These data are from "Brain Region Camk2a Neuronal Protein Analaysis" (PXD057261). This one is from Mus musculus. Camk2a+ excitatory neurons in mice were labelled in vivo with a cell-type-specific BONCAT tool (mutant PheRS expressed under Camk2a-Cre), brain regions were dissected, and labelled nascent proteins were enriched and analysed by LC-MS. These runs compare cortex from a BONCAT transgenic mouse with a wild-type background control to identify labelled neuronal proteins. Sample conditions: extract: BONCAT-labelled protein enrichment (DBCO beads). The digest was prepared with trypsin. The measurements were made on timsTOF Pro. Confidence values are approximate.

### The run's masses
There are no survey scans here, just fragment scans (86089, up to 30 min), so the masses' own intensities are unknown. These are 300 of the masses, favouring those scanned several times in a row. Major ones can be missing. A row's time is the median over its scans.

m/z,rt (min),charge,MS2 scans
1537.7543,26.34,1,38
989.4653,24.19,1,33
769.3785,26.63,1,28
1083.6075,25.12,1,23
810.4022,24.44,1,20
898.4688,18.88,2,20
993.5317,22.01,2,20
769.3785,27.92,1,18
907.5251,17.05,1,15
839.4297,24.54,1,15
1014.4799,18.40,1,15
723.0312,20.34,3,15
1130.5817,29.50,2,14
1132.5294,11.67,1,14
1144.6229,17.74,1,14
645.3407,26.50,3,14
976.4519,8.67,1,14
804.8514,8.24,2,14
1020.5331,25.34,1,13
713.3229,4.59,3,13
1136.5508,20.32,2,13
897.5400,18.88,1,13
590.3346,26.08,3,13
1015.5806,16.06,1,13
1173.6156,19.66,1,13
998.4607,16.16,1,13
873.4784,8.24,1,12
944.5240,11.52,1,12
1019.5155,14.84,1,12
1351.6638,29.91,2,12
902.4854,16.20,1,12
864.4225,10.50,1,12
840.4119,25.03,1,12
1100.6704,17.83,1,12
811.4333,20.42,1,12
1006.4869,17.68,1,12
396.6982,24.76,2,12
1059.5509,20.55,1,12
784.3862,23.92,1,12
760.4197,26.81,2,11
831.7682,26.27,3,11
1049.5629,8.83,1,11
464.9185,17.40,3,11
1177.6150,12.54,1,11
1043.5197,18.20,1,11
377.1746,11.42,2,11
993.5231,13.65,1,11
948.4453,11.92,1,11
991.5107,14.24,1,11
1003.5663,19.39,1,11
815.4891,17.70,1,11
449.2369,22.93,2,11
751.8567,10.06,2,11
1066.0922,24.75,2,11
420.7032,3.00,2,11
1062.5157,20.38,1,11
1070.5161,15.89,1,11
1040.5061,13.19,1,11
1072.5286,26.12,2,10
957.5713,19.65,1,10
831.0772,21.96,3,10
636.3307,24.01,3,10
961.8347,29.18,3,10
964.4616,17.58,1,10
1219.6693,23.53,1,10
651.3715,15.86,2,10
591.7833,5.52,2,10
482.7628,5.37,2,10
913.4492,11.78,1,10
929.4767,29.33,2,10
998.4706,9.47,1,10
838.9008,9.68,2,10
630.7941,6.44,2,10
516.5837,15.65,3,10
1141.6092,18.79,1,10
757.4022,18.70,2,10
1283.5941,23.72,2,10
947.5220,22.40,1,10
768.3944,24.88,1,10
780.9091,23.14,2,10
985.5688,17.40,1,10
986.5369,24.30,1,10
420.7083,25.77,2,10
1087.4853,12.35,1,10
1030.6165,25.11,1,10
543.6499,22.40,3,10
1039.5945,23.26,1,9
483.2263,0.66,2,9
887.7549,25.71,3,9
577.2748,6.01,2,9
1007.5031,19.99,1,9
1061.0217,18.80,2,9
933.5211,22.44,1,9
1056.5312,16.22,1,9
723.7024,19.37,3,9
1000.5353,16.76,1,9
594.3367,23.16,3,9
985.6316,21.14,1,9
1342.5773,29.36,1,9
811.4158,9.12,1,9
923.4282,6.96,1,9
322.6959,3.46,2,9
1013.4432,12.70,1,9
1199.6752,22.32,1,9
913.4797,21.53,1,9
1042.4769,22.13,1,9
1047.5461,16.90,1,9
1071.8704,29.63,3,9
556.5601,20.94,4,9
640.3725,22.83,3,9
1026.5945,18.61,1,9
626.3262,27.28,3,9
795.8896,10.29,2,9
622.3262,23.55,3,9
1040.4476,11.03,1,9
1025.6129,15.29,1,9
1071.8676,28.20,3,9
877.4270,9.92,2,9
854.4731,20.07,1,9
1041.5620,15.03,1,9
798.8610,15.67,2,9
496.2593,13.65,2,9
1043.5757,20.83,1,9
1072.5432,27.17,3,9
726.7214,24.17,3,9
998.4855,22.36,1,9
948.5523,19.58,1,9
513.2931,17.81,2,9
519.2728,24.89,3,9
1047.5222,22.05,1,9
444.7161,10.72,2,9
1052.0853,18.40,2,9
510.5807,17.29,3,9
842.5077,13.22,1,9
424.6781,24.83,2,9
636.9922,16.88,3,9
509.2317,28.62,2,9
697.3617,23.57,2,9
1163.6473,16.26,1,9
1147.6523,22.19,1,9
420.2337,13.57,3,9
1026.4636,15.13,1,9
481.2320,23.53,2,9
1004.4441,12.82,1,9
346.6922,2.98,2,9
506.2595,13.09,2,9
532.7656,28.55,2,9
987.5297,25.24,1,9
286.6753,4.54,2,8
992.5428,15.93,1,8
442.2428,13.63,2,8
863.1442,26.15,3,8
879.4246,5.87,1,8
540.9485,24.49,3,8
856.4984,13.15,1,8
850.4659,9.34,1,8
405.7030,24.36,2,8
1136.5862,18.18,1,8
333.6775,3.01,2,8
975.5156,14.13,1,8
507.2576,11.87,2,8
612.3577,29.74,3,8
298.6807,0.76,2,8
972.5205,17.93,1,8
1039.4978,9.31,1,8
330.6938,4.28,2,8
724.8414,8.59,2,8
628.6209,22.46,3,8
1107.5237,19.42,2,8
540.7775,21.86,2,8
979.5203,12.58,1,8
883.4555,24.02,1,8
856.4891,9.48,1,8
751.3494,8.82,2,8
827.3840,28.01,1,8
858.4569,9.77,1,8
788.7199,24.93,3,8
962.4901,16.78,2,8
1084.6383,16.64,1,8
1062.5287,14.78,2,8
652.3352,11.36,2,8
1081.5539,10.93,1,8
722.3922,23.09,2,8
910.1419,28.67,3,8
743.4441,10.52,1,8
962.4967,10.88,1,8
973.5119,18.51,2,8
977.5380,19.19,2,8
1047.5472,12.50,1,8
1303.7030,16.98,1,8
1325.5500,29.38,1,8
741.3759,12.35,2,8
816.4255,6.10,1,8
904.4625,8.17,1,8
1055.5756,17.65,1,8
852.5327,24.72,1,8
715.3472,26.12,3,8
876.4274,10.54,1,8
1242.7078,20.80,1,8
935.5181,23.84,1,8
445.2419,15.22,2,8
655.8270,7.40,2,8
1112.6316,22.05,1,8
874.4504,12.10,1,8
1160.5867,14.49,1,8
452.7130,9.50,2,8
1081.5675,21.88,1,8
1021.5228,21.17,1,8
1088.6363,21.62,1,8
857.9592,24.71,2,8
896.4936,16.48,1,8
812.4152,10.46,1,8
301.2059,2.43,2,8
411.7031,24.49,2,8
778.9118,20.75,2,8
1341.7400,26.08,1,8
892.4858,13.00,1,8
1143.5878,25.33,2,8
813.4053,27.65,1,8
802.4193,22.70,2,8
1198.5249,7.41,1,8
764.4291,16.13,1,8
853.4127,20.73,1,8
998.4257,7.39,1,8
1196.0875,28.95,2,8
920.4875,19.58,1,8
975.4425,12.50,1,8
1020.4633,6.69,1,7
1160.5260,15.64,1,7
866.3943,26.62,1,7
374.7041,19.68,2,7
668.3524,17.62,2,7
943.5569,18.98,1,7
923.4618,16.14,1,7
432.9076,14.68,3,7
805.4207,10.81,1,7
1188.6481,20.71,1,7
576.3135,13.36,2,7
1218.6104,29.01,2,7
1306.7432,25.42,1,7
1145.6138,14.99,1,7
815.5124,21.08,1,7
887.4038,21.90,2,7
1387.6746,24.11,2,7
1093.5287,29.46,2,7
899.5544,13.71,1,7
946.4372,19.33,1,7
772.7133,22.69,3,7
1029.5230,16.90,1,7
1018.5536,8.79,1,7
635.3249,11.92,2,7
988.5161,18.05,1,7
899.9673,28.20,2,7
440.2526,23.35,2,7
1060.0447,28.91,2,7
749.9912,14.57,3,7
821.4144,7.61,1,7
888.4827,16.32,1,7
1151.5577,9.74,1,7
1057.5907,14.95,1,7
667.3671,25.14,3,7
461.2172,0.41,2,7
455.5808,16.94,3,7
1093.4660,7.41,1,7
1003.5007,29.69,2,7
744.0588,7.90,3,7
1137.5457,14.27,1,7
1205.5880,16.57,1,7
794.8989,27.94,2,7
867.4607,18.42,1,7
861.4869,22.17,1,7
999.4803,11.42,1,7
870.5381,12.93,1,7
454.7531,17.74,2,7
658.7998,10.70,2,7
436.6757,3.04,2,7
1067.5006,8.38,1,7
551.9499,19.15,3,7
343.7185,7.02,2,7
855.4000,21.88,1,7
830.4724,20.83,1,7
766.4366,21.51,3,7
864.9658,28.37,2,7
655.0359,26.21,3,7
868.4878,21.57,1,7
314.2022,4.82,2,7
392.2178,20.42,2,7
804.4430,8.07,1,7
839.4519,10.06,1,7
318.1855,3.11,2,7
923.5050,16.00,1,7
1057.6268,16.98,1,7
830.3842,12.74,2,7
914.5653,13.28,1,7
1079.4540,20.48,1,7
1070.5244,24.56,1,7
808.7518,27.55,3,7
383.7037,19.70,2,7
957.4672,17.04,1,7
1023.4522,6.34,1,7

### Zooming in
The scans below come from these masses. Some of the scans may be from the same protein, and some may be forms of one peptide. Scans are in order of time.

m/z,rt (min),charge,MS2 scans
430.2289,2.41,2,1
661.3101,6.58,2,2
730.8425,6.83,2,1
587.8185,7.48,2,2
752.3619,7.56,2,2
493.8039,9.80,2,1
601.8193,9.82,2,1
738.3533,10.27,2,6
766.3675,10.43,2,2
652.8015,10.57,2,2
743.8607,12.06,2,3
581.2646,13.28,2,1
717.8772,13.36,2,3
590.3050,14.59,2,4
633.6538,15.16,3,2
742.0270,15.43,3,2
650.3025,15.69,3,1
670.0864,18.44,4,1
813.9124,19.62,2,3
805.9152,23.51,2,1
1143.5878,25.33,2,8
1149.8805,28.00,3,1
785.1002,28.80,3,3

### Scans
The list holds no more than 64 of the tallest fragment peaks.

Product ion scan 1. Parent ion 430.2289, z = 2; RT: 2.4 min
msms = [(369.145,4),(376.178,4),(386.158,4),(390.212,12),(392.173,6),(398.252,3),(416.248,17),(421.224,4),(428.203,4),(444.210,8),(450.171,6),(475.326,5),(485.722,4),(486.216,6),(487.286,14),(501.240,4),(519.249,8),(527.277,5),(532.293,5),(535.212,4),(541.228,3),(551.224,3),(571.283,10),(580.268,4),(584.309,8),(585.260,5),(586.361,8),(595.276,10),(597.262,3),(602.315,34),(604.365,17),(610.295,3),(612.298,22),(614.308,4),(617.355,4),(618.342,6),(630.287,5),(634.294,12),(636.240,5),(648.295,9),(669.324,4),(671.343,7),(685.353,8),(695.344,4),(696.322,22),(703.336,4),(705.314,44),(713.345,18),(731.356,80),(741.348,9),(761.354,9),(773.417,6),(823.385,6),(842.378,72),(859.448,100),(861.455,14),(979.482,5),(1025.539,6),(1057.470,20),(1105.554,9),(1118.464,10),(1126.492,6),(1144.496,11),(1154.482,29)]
Fragment matches: 859.448 -> prec; 731.356 -> y7; 602.315 -> y6; 696.322 -> b7-NH3; 612.298 -> b6; 713.345 -> b7; 416.248 -> y4; 487.286 -> y5; 595.276 -> b6-NH3; 444.210 -> b4; 584.309 -> y6-H2O; 685.353 -> a7; 421.224 -> prec-H2O^2
Top hit: KEDAPATK
Confidence in the match: very high, 99%
From: Nuclear pore complex protein Nup153 (Nup153, E9Q3G8)

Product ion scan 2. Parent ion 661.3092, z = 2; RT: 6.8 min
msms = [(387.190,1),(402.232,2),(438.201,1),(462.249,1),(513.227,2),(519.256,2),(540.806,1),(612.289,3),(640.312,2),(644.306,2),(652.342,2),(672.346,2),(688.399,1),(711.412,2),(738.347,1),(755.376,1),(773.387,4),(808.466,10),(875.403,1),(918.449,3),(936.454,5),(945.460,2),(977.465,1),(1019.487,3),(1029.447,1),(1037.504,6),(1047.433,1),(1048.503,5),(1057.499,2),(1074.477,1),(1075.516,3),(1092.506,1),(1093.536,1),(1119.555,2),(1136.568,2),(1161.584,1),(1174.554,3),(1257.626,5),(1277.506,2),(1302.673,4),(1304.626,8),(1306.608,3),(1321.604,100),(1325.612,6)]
Fragment matches: 1048.503 -> y10; 402.232 -> y4; 977.465 -> y9; 688.399 -> y7; 1161.584 -> y11
Top hit: C(cam)IAC(cam)ESAKPGTK
Confidence in the match: high, 90%
From: Nuclear pore complex protein Nup153 (Nup153, E9Q3G8)

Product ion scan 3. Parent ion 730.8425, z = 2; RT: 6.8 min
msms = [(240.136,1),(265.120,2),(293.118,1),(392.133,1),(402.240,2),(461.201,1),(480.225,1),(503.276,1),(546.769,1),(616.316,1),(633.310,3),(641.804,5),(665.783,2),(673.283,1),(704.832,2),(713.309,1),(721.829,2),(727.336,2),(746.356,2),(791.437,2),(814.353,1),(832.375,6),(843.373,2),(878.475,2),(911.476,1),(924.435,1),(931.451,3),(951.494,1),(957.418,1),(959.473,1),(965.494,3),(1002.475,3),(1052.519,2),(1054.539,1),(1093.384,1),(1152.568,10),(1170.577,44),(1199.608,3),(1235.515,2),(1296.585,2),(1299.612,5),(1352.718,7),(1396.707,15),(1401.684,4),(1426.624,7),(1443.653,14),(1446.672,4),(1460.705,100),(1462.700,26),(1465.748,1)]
Fragment matches: 1199.608 -> y12; 965.494 -> y10; 721.829 -> prec-H2O^2; 878.475 -> y9; 1296.585 -> b13-H2O; 1052.519 -> y11; 791.437 -> y8; 392.133 -> b3-NH3
Top hit: NM(ox)FSSSGTSVSGRK
Confidence in the match: high, 90%
From: Nuclear pore complex protein Nup153 (Nup153, E9Q3G8)

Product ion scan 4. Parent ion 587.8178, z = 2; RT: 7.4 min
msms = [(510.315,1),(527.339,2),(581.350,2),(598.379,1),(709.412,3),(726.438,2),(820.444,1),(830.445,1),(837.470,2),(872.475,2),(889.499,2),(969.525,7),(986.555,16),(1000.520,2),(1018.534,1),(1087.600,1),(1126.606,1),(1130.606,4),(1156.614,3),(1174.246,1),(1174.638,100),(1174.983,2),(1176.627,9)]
Fragment matches: 1174.638 -> prec; 986.555 -> y8; 969.525 -> y8-NH3; 709.412 -> y6-NH3; 726.438 -> y6; 872.475 -> y7-NH3; 527.339 -> y4; 581.350 -> y5-NH3; 889.499 -> y7; 1000.520 -> b9; 1087.600 -> y9; 510.315 -> y4-NH3; 598.379 -> y5
Top hit: STPYQAPVRR
Confidence in the match: very high, 99%
From: Nuclear pore complex protein Nup153 (Nup153, E9Q3G8)

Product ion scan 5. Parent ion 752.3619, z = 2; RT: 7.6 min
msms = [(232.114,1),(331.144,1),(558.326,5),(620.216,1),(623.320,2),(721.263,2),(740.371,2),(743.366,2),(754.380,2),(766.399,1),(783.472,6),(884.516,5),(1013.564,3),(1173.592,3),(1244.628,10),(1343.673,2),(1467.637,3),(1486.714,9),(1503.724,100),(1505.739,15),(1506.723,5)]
Fragment matches: 1503.724 -> prec; 1244.628 -> y12; 783.472 -> y8; 558.326 -> y6; 884.516 -> y9; 1173.592 -> y11; 1013.564 -> y10; 743.366 -> prec-H2O^2; 721.263 -> b6; 331.144 -> b3; 620.216 -> b5; 232.114 -> a2
Top hit: C(cam)VAC(cam)ETPKPGTGVK
Confidence in the match: high, 90%
From: Nuclear pore complex protein Nup153 (Nup153, E9Q3G8)

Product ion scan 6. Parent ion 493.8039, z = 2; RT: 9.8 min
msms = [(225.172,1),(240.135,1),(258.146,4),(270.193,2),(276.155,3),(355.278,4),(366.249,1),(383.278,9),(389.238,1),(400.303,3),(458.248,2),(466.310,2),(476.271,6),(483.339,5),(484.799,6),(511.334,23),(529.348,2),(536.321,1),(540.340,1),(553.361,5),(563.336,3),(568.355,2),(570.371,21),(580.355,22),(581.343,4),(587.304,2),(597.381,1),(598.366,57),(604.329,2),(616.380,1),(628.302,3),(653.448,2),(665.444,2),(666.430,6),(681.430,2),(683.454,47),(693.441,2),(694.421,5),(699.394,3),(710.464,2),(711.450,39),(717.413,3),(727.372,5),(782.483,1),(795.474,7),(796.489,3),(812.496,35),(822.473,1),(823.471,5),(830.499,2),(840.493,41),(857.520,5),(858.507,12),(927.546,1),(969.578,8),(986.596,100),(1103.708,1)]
Fragment matches: 986.596 -> prec; 598.366 -> b5; 683.454 -> a6; 840.493 -> b7; 711.450 -> b6; 812.496 -> a7; 511.334 -> b4; 580.355 -> b5-H2O; 570.371 -> a5; 383.278 -> b3; 484.799 -> prec-H2O^2; 476.271 -> y4; 483.339 -> a4; 694.421 -> b6-NH3; 823.471 -> b7-NH3; 581.343 -> b5-NH3; 258.146 -> y2-H2O; 355.278 -> a3; 717.413 -> y6; 276.155 -> y2; 830.499 -> y7; 693.441 -> b6-H2O; 604.329 -> y5; 587.304 -> y5-NH3; 270.193 -> b2; 389.238 -> y3; 366.249 -> b3-NH3
Top hit: RILQSLEK
Confidence in the match: very high, 99%
From: Nuclear pore complex protein Nup153 (Nup153, E9Q3G8)

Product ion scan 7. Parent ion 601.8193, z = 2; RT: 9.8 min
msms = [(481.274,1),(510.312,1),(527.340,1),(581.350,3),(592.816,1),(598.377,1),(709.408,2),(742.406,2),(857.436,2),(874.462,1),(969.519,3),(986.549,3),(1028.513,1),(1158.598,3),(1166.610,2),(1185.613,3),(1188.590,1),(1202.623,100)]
Fragment matches: 1202.623 -> prec; 581.350 -> y5-NH3; 986.549 -> y8; 969.519 -> y8-NH3; 709.408 -> y6-NH3; 527.340 -> y4; 1028.513 -> b9; 510.312 -> y4-NH3; 598.377 -> y5; 592.816 -> prec-H2O^2
Top hit: (fo)-STPYQAPVRR
Confidence in the match: very low, 35%
From: Nuclear pore complex protein Nup153 (Nup153, E9Q3G8), if the peptide is right

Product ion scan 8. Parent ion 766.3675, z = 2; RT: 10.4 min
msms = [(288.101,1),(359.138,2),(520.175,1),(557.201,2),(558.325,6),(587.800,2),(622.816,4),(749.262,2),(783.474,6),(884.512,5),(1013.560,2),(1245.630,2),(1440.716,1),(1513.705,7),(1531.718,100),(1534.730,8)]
Fragment matches: 1531.718 -> prec; 558.325 -> y6; 783.474 -> y8; 884.512 -> y9; 622.816 -> y12^2; 359.138 -> b3; 1013.560 -> y10; 749.262 -> b6; 288.101 -> b2
Top hit: (fo)-C(cam)VAC(cam)ETPKPGTGVK
Confidence in the match: low, 40%
From: Nuclear pore complex protein Nup153 (Nup153, E9Q3G8), if the peptide is right

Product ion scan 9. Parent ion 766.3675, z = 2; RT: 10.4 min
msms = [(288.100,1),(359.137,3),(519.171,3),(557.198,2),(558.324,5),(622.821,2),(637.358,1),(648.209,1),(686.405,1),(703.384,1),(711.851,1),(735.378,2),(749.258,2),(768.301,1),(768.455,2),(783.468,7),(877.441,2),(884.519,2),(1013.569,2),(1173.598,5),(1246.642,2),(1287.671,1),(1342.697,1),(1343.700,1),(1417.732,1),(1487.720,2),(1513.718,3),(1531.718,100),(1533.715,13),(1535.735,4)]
Compared with scan 5, the neutral mass is about 28.01 Da heavier. Recurring here: scan 5's y6, y8, y9, y10 and y11. Moved by the same mass: that scan's b6 to 749.258.
Fragment matches: 1531.718 -> prec; 783.468 -> y8; 1173.598 -> y11; 558.324 -> y6; 359.137 -> b3; 519.171 -> b4; 1013.569 -> y10; 884.519 -> y9; 622.821 -> y12^2; 749.258 -> b6; 1343.700 -> y13; 288.100 -> b2; 648.209 -> b5
Top hit: (fo)-C(cam)VAC(cam)ETPKPGTGVK
Confidence in the match: high, 90%
From: Nuclear pore complex protein Nup153 (Nup153, E9Q3G8)

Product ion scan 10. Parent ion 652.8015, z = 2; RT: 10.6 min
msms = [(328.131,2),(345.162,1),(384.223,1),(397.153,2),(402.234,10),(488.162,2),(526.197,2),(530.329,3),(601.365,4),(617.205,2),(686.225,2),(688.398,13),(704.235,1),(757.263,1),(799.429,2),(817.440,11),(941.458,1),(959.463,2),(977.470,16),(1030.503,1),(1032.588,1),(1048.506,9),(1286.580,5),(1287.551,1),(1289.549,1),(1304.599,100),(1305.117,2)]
Compared with scan 2, this peptide measures about 17.02 Da lighter. The peaks in common include that scan's y4, y7, y9 and y10.
Fragment matches: 1304.599 -> prec; 977.470 -> y9; 688.398 -> y7; 817.440 -> y8; 402.234 -> y4; 1048.506 -> y10; 601.365 -> y6; 530.329 -> y5; 799.429 -> y8-H2O; 959.463 -> y9-H2O; 488.162 -> b4; 686.225 -> b6-H2O; 328.131 -> b3; 617.205 -> b5; 704.235 -> b6; 757.263 -> b7-H2O; 1030.503 -> y10-H2O; 384.223 -> y4-H2O
Top hit: C(pyrocam)IAC(cam)ESAKPGTK
Confidence in the match: moderate, 75%
From: Nuclear pore complex protein Nup153 (Nup153, E9Q3G8), if the peptide is right

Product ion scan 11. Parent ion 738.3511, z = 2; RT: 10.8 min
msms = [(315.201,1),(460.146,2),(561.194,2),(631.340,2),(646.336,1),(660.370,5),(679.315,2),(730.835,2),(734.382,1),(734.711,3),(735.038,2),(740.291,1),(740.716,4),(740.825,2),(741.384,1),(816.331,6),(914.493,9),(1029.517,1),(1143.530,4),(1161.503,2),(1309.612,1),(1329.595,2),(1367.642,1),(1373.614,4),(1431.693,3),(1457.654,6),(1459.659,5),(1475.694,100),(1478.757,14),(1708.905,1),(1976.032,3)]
Fragment matches: 1475.694 -> prec; 816.331 -> b7; 660.370 -> y6; 1143.530 -> y10-H2O; 1161.503 -> b10; 1329.595 -> b12; 315.201 -> y3
Top hit: RSAPC(cam)EDPFTPAK
Confidence in the match: high, 90%
From: Nuclear pore complex protein Nup153 (Nup153, E9Q3G8)

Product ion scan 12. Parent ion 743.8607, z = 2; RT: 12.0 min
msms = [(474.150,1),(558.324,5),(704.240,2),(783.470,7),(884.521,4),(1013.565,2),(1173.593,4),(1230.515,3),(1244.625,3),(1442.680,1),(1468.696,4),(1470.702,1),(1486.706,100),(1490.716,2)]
Fragment matches: 1486.706 -> prec; 783.470 -> y8; 558.324 -> y6; 1173.593 -> y11; 884.521 -> y9; 1244.625 -> y12; 1013.565 -> y10; 704.240 -> b6; 474.150 -> b4
Top hit: C(pyrocam)VAC(cam)ETPKPGTGVK
Confidence in the match: low, 40%
From: Nuclear pore complex protein Nup153 (Nup153, E9Q3G8), if the peptide is right

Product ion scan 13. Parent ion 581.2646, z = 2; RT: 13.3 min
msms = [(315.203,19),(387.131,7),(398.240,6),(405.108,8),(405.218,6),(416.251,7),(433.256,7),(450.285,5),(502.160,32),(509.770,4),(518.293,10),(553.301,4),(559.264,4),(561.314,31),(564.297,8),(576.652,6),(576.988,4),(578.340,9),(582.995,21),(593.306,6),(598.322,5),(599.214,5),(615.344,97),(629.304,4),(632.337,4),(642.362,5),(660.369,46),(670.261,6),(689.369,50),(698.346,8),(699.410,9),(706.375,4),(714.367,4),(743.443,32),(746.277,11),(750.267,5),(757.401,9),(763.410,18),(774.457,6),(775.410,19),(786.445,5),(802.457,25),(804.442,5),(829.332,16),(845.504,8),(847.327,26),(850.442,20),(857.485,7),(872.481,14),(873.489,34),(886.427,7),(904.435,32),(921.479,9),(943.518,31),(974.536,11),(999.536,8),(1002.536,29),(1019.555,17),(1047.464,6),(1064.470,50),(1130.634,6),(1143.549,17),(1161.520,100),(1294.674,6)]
Against scan 11, the neutral mass is about 314.17 Da lighter. Recurring here: that scan's y3 and y6. Shifted by that mass: that scan's b7 to 502.160 (b4 here), b10 to 847.327 (b7 here).
Fragment matches: 1161.520 -> prec; 1064.470 -> y9; 660.369 -> y6; 502.160 -> b4; 904.435 -> y8; 847.327 -> b7; 315.203 -> y3; 775.410 -> y7; 829.332 -> b7-H2O; 746.277 -> b6; 757.401 -> y7-H2O; 405.108 -> int(C(cam)ED); 416.251 -> y4; 886.427 -> y8-H2O; 387.131 -> b3; 1047.464 -> y9-NH3; 398.240 -> y4-H2O; 599.214 -> b5; 642.362 -> y6-H2O
Top hit: PC(cam)EDPFTPAK
Confidence in the match: very high, 99%
From: Nuclear pore complex protein Nup153 (Nup153, E9Q3G8)

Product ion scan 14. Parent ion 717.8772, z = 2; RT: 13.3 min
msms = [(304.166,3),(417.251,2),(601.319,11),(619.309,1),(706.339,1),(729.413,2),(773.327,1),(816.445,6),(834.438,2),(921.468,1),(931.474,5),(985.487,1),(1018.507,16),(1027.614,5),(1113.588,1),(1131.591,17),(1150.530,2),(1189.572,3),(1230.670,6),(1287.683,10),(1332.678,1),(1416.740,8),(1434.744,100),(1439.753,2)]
Fragment matches: 1434.744 -> prec; 1131.591 -> y10; 1018.507 -> y9; 601.319 -> y5; 1287.683 -> y12; 1230.670 -> y11; 816.445 -> y7; 304.166 -> b3; 1189.572 -> b11; 834.438 -> b8; 417.251 -> b4; 729.413 -> y6; 1113.588 -> y10-H2O; 619.309 -> b6; 706.339 -> b7
Top hit: FGVLSDSKPEEVK
Confidence in the match: very high, 99%
From: Nuclear pore complex protein Nup153 (Nup153, E9Q3G8)

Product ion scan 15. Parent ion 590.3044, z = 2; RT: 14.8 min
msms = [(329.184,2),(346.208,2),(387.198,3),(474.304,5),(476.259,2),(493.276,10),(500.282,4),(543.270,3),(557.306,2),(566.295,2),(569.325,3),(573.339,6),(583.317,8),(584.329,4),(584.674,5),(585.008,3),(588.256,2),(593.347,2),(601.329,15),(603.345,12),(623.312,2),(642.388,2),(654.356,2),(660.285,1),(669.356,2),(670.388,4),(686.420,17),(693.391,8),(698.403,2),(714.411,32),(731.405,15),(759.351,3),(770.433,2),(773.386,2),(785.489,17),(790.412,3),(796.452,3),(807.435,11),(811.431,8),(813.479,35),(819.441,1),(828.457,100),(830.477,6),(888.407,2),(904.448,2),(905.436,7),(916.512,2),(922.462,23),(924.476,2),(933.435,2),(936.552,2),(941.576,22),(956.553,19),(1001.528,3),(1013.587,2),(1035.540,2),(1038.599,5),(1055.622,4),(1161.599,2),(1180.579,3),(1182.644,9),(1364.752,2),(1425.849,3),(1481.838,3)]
Fragment matches: 922.462 -> y8; 807.435 -> y7; 493.276 -> y4; 693.391 -> y6; 905.436 -> y8-NH3; 790.412 -> y7-NH3; 904.448 -> y8-H2O; 588.256 -> b6; 346.208 -> y3; 1035.540 -> y9; 329.184 -> y3-NH3
Top hit: SGIDNTVFQAK
Confidence in the match: high, 90%
From: Nuclear pore complex protein Nup153 (Nup153, E9Q3G8)
Likely interfering peptide: RTEITIVKPQESVLR [z=3] - 387.198 -> b3; 474.304 -> y4; 500.282 -> b4; 601.329 -> b5; 603.345 -> y5; 714.411 -> b6; 731.405 -> y6; 813.479 -> b7; 828.457 -> y7; 941.576 -> b8; 956.553 -> y8; 1055.622 -> y9; 1481.838 -> b13

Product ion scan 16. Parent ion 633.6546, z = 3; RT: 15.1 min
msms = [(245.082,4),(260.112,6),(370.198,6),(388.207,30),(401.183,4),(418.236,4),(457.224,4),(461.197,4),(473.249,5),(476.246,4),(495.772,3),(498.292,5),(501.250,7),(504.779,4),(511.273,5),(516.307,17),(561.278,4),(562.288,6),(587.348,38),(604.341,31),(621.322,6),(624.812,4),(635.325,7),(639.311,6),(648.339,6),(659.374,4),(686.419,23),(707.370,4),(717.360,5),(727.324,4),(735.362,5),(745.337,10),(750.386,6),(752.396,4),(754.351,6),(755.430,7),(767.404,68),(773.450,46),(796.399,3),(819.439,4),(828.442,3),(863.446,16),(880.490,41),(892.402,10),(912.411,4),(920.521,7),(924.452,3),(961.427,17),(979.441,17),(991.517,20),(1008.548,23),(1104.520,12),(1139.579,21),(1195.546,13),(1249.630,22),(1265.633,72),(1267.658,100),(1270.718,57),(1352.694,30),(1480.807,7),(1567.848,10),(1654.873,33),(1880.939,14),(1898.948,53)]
Fragment matches: 1898.948 -> prec; 773.450 -> y8; 587.348 -> y6; 1654.873 -> y16; 1352.694 -> y13; 686.419 -> y7; 961.427 -> b9-H2O; 516.307 -> y5; 979.441 -> b9; 1195.546 -> b11-H2O; 745.337 -> b7; 892.402 -> b8; 1567.848 -> y15; 755.430 -> y8-H2O; 920.521 -> y9; 1480.807 -> y14; 819.439 -> y16-NH3^2; 727.324 -> b7-H2O; 495.772 -> y10-NH3^2; 796.399 -> b15-NH3^2
Top hit: DESSKPTFSFSVAKPSGK
Confidence in the match: very high, 99%
From: Nuclear pore complex protein Nup153 (Nup153, E9Q3G8)

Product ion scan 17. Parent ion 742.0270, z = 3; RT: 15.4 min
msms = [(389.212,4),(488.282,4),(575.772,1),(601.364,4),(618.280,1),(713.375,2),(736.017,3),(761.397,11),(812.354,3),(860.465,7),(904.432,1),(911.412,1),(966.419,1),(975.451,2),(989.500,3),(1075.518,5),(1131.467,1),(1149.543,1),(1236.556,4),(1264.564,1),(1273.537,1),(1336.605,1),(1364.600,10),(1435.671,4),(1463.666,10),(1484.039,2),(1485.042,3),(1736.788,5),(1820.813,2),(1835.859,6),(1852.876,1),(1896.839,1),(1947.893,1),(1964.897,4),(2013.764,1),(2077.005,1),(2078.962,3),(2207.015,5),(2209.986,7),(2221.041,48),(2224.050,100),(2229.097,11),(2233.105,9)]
Fragment matches: 2224.050 -> prec; 761.397 -> y6; 1364.600 -> b11; 1463.666 -> b12; 860.465 -> y7; 1835.859 -> b15; 1075.518 -> b9; 1736.788 -> b14; 488.282 -> y4; 601.364 -> y5; 1435.671 -> a12; 389.212 -> y3; 736.017 -> prec-H2O^3; 812.354 -> b13^2; 989.500 -> y8; 1820.813 -> y15; 1336.605 -> a11; 2077.005 -> y17; 618.280 -> b10^2; 966.419 -> y16-NH3^2; 1149.543 -> y9; 1264.564 -> y10
Top hit: FKKPEGSWDC(cam)EVC(cam)LVQNK
Confidence in the match: very high, 99%
From: Nuclear pore complex protein Nup153 (Nup153, E9Q3G8)

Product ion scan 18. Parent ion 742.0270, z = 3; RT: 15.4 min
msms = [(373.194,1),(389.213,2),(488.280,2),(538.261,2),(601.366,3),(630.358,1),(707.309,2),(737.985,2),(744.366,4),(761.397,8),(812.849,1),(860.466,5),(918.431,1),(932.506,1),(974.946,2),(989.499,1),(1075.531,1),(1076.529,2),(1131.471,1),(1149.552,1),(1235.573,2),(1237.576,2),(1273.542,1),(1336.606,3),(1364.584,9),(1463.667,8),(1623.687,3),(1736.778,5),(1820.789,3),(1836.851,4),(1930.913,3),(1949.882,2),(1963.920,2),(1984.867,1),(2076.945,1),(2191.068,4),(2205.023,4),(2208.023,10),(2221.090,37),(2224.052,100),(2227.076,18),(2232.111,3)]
The same precursor as scan 17 and at about the same time. The peaks in common include that scan's y3, y4, y5, y6, y7, y8, y9 and y15.
Fragment matches: 2224.052 -> prec; 1364.584 -> b11; 1463.667 -> b12; 761.397 -> y6; 860.466 -> y7; 1736.778 -> b14; 744.366 -> y6-NH3; 601.366 -> y5; 1820.789 -> y15; 1930.913 -> y16-H2O; 1623.687 -> b13; 1963.920 -> b16; 488.280 -> y4; 389.213 -> y3; 1235.573 -> b10; 974.946 -> y16^2; 538.261 -> b9^2; 989.499 -> y8; 630.358 -> b5; 2076.945 -> y17; 918.431 -> b15^2; 1075.531 -> b9; 1149.552 -> y9
Top hit: FKKPEGSWDC(cam)EVC(cam)LVQNK
Confidence in the match: very high, 99%
From: Nuclear pore complex protein Nup153 (Nup153, E9Q3G8)

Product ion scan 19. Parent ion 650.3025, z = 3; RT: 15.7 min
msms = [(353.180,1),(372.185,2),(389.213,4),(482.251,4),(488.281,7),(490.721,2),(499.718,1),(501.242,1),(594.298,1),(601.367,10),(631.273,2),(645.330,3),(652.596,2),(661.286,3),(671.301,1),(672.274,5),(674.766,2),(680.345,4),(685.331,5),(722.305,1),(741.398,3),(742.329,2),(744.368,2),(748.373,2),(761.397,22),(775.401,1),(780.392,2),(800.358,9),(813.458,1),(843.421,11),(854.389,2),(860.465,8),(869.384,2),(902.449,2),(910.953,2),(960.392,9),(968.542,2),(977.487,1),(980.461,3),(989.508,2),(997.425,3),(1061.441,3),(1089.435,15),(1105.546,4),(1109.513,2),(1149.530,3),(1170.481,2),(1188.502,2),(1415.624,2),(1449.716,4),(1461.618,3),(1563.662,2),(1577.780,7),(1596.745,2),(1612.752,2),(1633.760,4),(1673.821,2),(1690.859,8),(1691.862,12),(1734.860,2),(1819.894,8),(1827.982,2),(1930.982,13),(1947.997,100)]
Compared with scan 17, the neutral mass is about 275.17 Da lighter. The peaks in common include that scan's y3, y4, y5, y6, y7, y8 and y9. Moved by the same mass, divided by the ion's charge: scan 17's b9 to 800.358 (b7 here), b11 to 1089.435 (b9 here), b12 to 1188.502 (b10 here), b13^2 to 674.766 (b11^2 here), b14 to 1461.618 (b12 here).
Fragment matches: 761.397 -> y6; 1089.435 -> b9; 601.367 -> y5; 800.358 -> b7; 960.392 -> b8; 860.465 -> y7; 488.281 -> y4; 685.331 -> b6; 389.213 -> y3; 1061.441 -> a9; 1461.618 -> b12; 1149.530 -> y9; 744.368 -> y6-NH3; 1170.481 -> b10-H2O; 1188.502 -> b10; 989.508 -> y8; 372.185 -> y3-NH3; 674.766 -> b11^2; 722.305 -> b12-H2O^2
Top hit: KPEGSWDC(cam)EVC(cam)LVQNK
Confidence in the match: very high, 99%
From: Nuclear pore complex protein Nup153 (Nup153, E9Q3G8)

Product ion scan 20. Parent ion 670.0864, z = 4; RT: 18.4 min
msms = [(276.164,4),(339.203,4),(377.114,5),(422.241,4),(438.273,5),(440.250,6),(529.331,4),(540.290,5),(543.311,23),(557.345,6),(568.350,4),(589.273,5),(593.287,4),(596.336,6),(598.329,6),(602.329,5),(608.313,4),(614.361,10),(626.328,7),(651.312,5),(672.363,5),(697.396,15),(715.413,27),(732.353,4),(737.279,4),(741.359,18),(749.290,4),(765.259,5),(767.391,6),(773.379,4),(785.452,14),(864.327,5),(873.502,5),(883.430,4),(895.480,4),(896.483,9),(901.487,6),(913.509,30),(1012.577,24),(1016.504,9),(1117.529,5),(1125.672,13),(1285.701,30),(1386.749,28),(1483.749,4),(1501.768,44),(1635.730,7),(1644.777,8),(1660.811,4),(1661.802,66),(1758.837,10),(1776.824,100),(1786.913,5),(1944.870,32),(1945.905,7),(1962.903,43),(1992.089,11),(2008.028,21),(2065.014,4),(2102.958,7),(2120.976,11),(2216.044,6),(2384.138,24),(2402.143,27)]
Fragment matches: 1776.824 -> y15; 1661.802 -> y14; 1501.768 -> y13; 1962.903 -> y16; 1944.870 -> y16-H2O; 913.509 -> y8; 1285.701 -> y11; 1386.749 -> y12; 715.413 -> b7; 2402.143 -> y21; 2384.138 -> y21-H2O; 1012.577 -> y9; 543.311 -> y5; 697.396 -> b7-H2O; 785.452 -> y7; 1125.672 -> y10; 2120.976 -> y18; 614.361 -> b6; 896.483 -> y8-NH3; 1644.777 -> y14-NH3; 626.328 -> int(PAIGTW); 2102.958 -> y18-H2O; 2216.044 -> y19-H2O; 557.345 -> b5; 440.250 -> int(PAIGT); 901.487 -> b8; 377.114 -> int(C(cam)DT); 873.502 -> a8; 1117.529 -> y19^2; 1483.749 -> y13-H2O; 339.203 -> int(PAIG)
Top hit: FKPAIGTWDC(cam)DTC(cam)LVQNKPEAVK
Confidence in the match: very high, 99%
From: Nuclear pore complex protein Nup153 (Nup153, E9Q3G8)

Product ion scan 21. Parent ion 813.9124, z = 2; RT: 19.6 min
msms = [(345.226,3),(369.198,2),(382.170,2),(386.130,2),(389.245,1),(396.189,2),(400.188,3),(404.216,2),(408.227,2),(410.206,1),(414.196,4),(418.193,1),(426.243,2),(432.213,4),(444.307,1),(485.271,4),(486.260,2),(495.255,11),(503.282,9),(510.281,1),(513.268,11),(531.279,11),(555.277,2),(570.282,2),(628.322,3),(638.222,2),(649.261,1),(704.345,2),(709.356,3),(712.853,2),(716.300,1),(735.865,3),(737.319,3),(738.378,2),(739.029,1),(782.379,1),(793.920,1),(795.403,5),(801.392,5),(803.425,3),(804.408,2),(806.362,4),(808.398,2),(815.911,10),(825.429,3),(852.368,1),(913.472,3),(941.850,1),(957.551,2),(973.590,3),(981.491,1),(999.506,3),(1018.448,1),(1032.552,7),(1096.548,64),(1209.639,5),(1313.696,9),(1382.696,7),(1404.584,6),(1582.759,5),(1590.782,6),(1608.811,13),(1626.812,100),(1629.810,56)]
Fragment matches: 1626.812 -> prec; 1096.548 -> y10; 513.268 -> b6-H2O; 531.279 -> b6; 503.282 -> a6; 1032.552 -> y10-CH4SO; 1209.639 -> y11; 735.865 -> y14^2; 400.188 -> b5-H2O; 628.322 -> b7; 825.429 -> y7; 999.506 -> y9; 345.226 -> y3; 808.398 -> y7-NH3; 418.193 -> b5; 1018.448 -> b11-H2O; 981.491 -> y9-H2O
Top hit: VGSSSLPSSSM(ox)FVLGR
Confidence in the match: high, 90%
From: Nuclear pore complex protein Nup153 (Nup153, E9Q3G8)

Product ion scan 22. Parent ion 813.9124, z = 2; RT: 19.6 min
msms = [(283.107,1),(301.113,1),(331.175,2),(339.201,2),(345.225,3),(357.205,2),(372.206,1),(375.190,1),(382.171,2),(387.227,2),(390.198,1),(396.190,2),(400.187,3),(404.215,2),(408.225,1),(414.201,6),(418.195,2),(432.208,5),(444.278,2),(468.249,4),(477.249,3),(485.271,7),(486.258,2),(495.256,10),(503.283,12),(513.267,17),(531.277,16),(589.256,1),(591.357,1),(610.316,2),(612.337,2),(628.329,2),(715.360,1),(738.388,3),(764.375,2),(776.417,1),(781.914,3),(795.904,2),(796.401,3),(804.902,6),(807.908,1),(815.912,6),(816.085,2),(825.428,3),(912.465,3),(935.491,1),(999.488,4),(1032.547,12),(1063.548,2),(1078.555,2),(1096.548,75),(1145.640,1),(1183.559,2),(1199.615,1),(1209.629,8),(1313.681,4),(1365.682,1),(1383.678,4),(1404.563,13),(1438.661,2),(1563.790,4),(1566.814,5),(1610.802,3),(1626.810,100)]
The same precursor as scan 21 and at about the same time. The peaks in common include scan 21's b5, b6, b7, y3, y7, y9, y10 and y11.
Fragment matches: 1626.810 -> prec; 1096.548 -> y10; 513.267 -> b6-H2O; 531.277 -> b6; 503.283 -> a6; 1032.547 -> y10-CH4SO; 1209.629 -> y11; 804.902 -> prec-H2O^2; 1383.678 -> y13; 999.488 -> y9; 825.428 -> y7; 400.187 -> b5-H2O; 738.388 -> y6; 912.465 -> y8; 345.225 -> y3; 781.914 -> prec-CH4SO^2; 764.375 -> y15^2; 628.329 -> b7; 1078.555 -> y10-H2O; 418.195 -> b5; 610.316 -> b7-H2O; 715.360 -> b8; 591.357 -> y5; 935.491 -> y9-CH4SO; 1365.682 -> y13-H2O; 390.198 -> a5; 375.190 -> int(SSSL)
Top hit: VGSSSLPSSSM(ox)FVLGR
Confidence in the match: very high, 99%
From: Nuclear pore complex protein Nup153 (Nup153, E9Q3G8)

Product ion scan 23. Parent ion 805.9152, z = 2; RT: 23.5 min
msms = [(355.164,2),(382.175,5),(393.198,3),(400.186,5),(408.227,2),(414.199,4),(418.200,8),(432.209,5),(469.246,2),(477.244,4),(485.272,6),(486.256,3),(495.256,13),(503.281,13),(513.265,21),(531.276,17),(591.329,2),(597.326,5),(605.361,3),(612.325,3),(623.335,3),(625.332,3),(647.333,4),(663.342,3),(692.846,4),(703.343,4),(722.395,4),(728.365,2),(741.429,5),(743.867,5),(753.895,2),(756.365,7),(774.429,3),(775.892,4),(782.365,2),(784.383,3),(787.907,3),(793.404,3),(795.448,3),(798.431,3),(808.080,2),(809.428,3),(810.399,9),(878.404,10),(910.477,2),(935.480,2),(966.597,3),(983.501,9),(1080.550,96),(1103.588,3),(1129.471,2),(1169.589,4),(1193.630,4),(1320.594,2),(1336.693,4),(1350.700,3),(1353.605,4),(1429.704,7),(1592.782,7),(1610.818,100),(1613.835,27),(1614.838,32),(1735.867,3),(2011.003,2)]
Relative to scan 21, this peptide measures about 15.99 Da lighter. Shared peaks include scan 21's b5 and b6. Moved by the same mass: that scan's y7 to 809.428, y9 to 983.501, y10 to 1080.550, y11 to 1193.630.
Fragment matches: 1610.818 -> prec; 1080.550 -> y10; 513.265 -> b6-H2O; 531.276 -> b6; 503.281 -> a6; 983.501 -> y9; 418.200 -> b5; 756.365 -> y15^2; 597.326 -> y11^2; 400.186 -> b5-H2O; 722.395 -> y6; 1193.630 -> y11; 809.428 -> y7; 784.383 -> b9-H2O
Top hit: VGSSSLPSSSMFVLGR
Confidence in the match: high, 90%
From: Nuclear pore complex protein Nup153 (Nup153, E9Q3G8)

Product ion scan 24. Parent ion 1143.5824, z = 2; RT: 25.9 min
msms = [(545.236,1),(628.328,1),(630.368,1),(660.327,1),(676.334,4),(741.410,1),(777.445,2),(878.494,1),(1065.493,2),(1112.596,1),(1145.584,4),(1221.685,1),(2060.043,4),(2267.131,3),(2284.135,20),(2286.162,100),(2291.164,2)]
Fragment matches: 2286.162 -> prec; 676.334 -> b6; 1065.493 -> b11; 777.445 -> y7; 1221.685 -> y11; 545.236 -> b5-H2O; 878.494 -> y8
Top hit: VQM(ox)TSLGSTGSPVFTFSSPIVK
Confidence in the match: low, 60%
From: Nuclear pore complex protein Nup153 (Nup153, E9Q3G8), if the peptide is right

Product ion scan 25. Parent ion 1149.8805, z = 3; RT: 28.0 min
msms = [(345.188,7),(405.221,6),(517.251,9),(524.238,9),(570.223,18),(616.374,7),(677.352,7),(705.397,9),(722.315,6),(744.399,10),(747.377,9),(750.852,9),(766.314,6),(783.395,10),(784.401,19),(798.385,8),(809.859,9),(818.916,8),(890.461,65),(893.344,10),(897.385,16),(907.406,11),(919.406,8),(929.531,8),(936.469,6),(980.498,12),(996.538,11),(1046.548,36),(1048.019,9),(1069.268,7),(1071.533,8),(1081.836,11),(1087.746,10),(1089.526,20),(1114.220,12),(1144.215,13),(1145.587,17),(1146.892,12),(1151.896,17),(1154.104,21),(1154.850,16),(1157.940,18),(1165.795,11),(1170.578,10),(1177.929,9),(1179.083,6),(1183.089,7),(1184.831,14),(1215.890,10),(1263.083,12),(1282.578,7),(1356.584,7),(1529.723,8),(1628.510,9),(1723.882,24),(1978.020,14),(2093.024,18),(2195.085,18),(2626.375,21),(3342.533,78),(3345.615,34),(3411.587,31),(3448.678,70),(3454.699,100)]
Fragment matches: 890.461 -> y8; 1046.548 -> y10; 1723.882 -> y16; 1154.104 -> y22^2; 2093.024 -> y20; 1145.587 -> y22-NH3^2; 1144.215 -> prec-NH3^3; 783.395 -> y14^2; 893.344 -> b8-NH3; 818.916 -> y15^2; 766.314 -> b6
Top hit: NDNFQFGSSSGLTNPASSAPFQFGVSTLGQQEK
Confidence in the match: high, 90%
From: Nuclear pore complex protein Nup153 (Nup153, E9Q3G8)

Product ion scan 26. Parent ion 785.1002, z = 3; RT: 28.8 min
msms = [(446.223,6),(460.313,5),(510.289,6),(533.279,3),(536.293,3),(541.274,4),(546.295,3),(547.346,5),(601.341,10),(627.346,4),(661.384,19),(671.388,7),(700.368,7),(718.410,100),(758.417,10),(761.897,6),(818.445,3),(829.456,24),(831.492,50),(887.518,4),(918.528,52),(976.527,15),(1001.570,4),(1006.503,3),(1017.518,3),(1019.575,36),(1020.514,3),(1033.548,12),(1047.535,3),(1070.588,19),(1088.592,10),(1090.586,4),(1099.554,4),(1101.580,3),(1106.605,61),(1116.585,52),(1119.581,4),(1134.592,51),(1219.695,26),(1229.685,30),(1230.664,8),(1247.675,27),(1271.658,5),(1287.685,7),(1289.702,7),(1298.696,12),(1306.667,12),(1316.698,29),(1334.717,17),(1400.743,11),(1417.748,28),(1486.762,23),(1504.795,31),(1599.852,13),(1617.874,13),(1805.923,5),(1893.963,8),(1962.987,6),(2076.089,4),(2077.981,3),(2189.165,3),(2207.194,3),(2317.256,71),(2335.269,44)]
Fragment matches: 718.410 -> y7; 1106.605 -> y11; 918.528 -> y9; 1116.585 -> b11-H2O; 1134.592 -> b11; 831.492 -> y8; 1019.575 -> y10; 1504.795 -> b15-H2O; 1229.685 -> b12-H2O; 1316.698 -> b13-H2O; 1417.748 -> b14-H2O; 1247.675 -> b12; 1219.695 -> y12; 829.456 -> b8; 661.384 -> y6; 1334.717 -> b13; 976.527 -> b9; 1617.874 -> b16-H2O; 1033.548 -> b10; 601.341 -> y12-H2O^2; 1088.592 -> y11-H2O; 758.417 -> b7; 1893.963 -> b19; 1230.664 -> b12-NH3; 671.388 -> b6; 761.897 -> b15^2; 510.289 -> y10^2; 1962.987 -> b20-H2O; 460.313 -> y4; 547.346 -> y5; 1001.570 -> y10-H2O; 541.274 -> b5-NH3; 2076.089 -> b21-H2O; 818.445 -> b16^2; 2207.194 -> b22; 2189.165 -> b22-H2O; 1047.535 -> b21^2
Top hit: KPAFNLSAFGTLSTSLGNSSILK
Confidence in the match: very high, 99%
From: Nuclear pore complex protein Nup153 (Nup153, E9Q3G8)

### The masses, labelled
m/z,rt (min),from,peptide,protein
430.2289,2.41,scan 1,KEDAPATK,Nup153
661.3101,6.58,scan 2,C(cam)IAC(cam)ESAKPGTK,Nup153
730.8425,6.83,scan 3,NM(ox)FSSSGTSVSGRK,Nup153
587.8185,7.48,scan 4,STPYQAPVRR,Nup153
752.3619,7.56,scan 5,C(cam)VAC(cam)ETPKPGTGVK,Nup153
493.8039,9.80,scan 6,RILQSLEK,Nup153
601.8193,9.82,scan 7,(fo)-STPYQAPVRR (only a guess),"Nup153, if the peptide is right"
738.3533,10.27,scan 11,RSAPC(cam)EDPFTPAK,Nup153
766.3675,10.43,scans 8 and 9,(fo)-C(cam)VAC(cam)ETPKPGTGVK,Nup153
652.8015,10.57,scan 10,C(pyrocam)IAC(cam)ESAKPGTK (uncertain),"Nup153, if the peptide is right"
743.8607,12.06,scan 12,C(pyrocam)VAC(cam)ETPKPGTGVK (only a guess),"Nup153, if the peptide is right"
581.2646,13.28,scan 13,PC(cam)EDPFTPAK,Nup153
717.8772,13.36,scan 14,FGVLSDSKPEEVK,Nup153
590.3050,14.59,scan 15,SGIDNTVFQAK,Nup153
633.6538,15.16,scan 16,DESSKPTFSFSVAKPSGK,Nup153
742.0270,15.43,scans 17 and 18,FKKPEGSWDC(cam)EVC(cam)LVQNK,Nup153
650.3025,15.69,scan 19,KPEGSWDC(cam)EVC(cam)LVQNK,Nup153
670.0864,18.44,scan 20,FKPAIGTWDC(cam)DTC(cam)LVQNKPEAVK,Nup153
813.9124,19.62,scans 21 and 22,VGSSSLPSSSM(ox)FVLGR,Nup153
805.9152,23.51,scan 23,VGSSSLPSSSMFVLGR,Nup153
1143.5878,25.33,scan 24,VQM(ox)TSLGSTGSPVFTFSSPIVK (uncertain),"Nup153, if the peptide is right"
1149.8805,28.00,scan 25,NDNFQFGSSSGLTNPASSAPFQFGVSTLGQQEK,Nup153
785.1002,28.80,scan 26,KPAFNLSAFGTLSTSLGNSSILK,Nup153

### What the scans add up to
- Scans 1, 2, 3, 4, 5, 6, 9, 11, 13, 14, 15, 16, 17, 18, 19, 20, 21, 22, 23, 25 and 26: 17 peptides of Nuclear pore complex protein Nup153 (Nup153, E9Q3G8). These scans cover residues 229-251, 281-290, 311-318, 344-354, 585-597, 714-750, 839-856, 862-873, 950-962, 967-999, 1061-1068, 1076-1091, 1132-1149 and 1440-1453 of its 1462 residues. Scans 7, 8, 10, 12 and 24 may belong here too.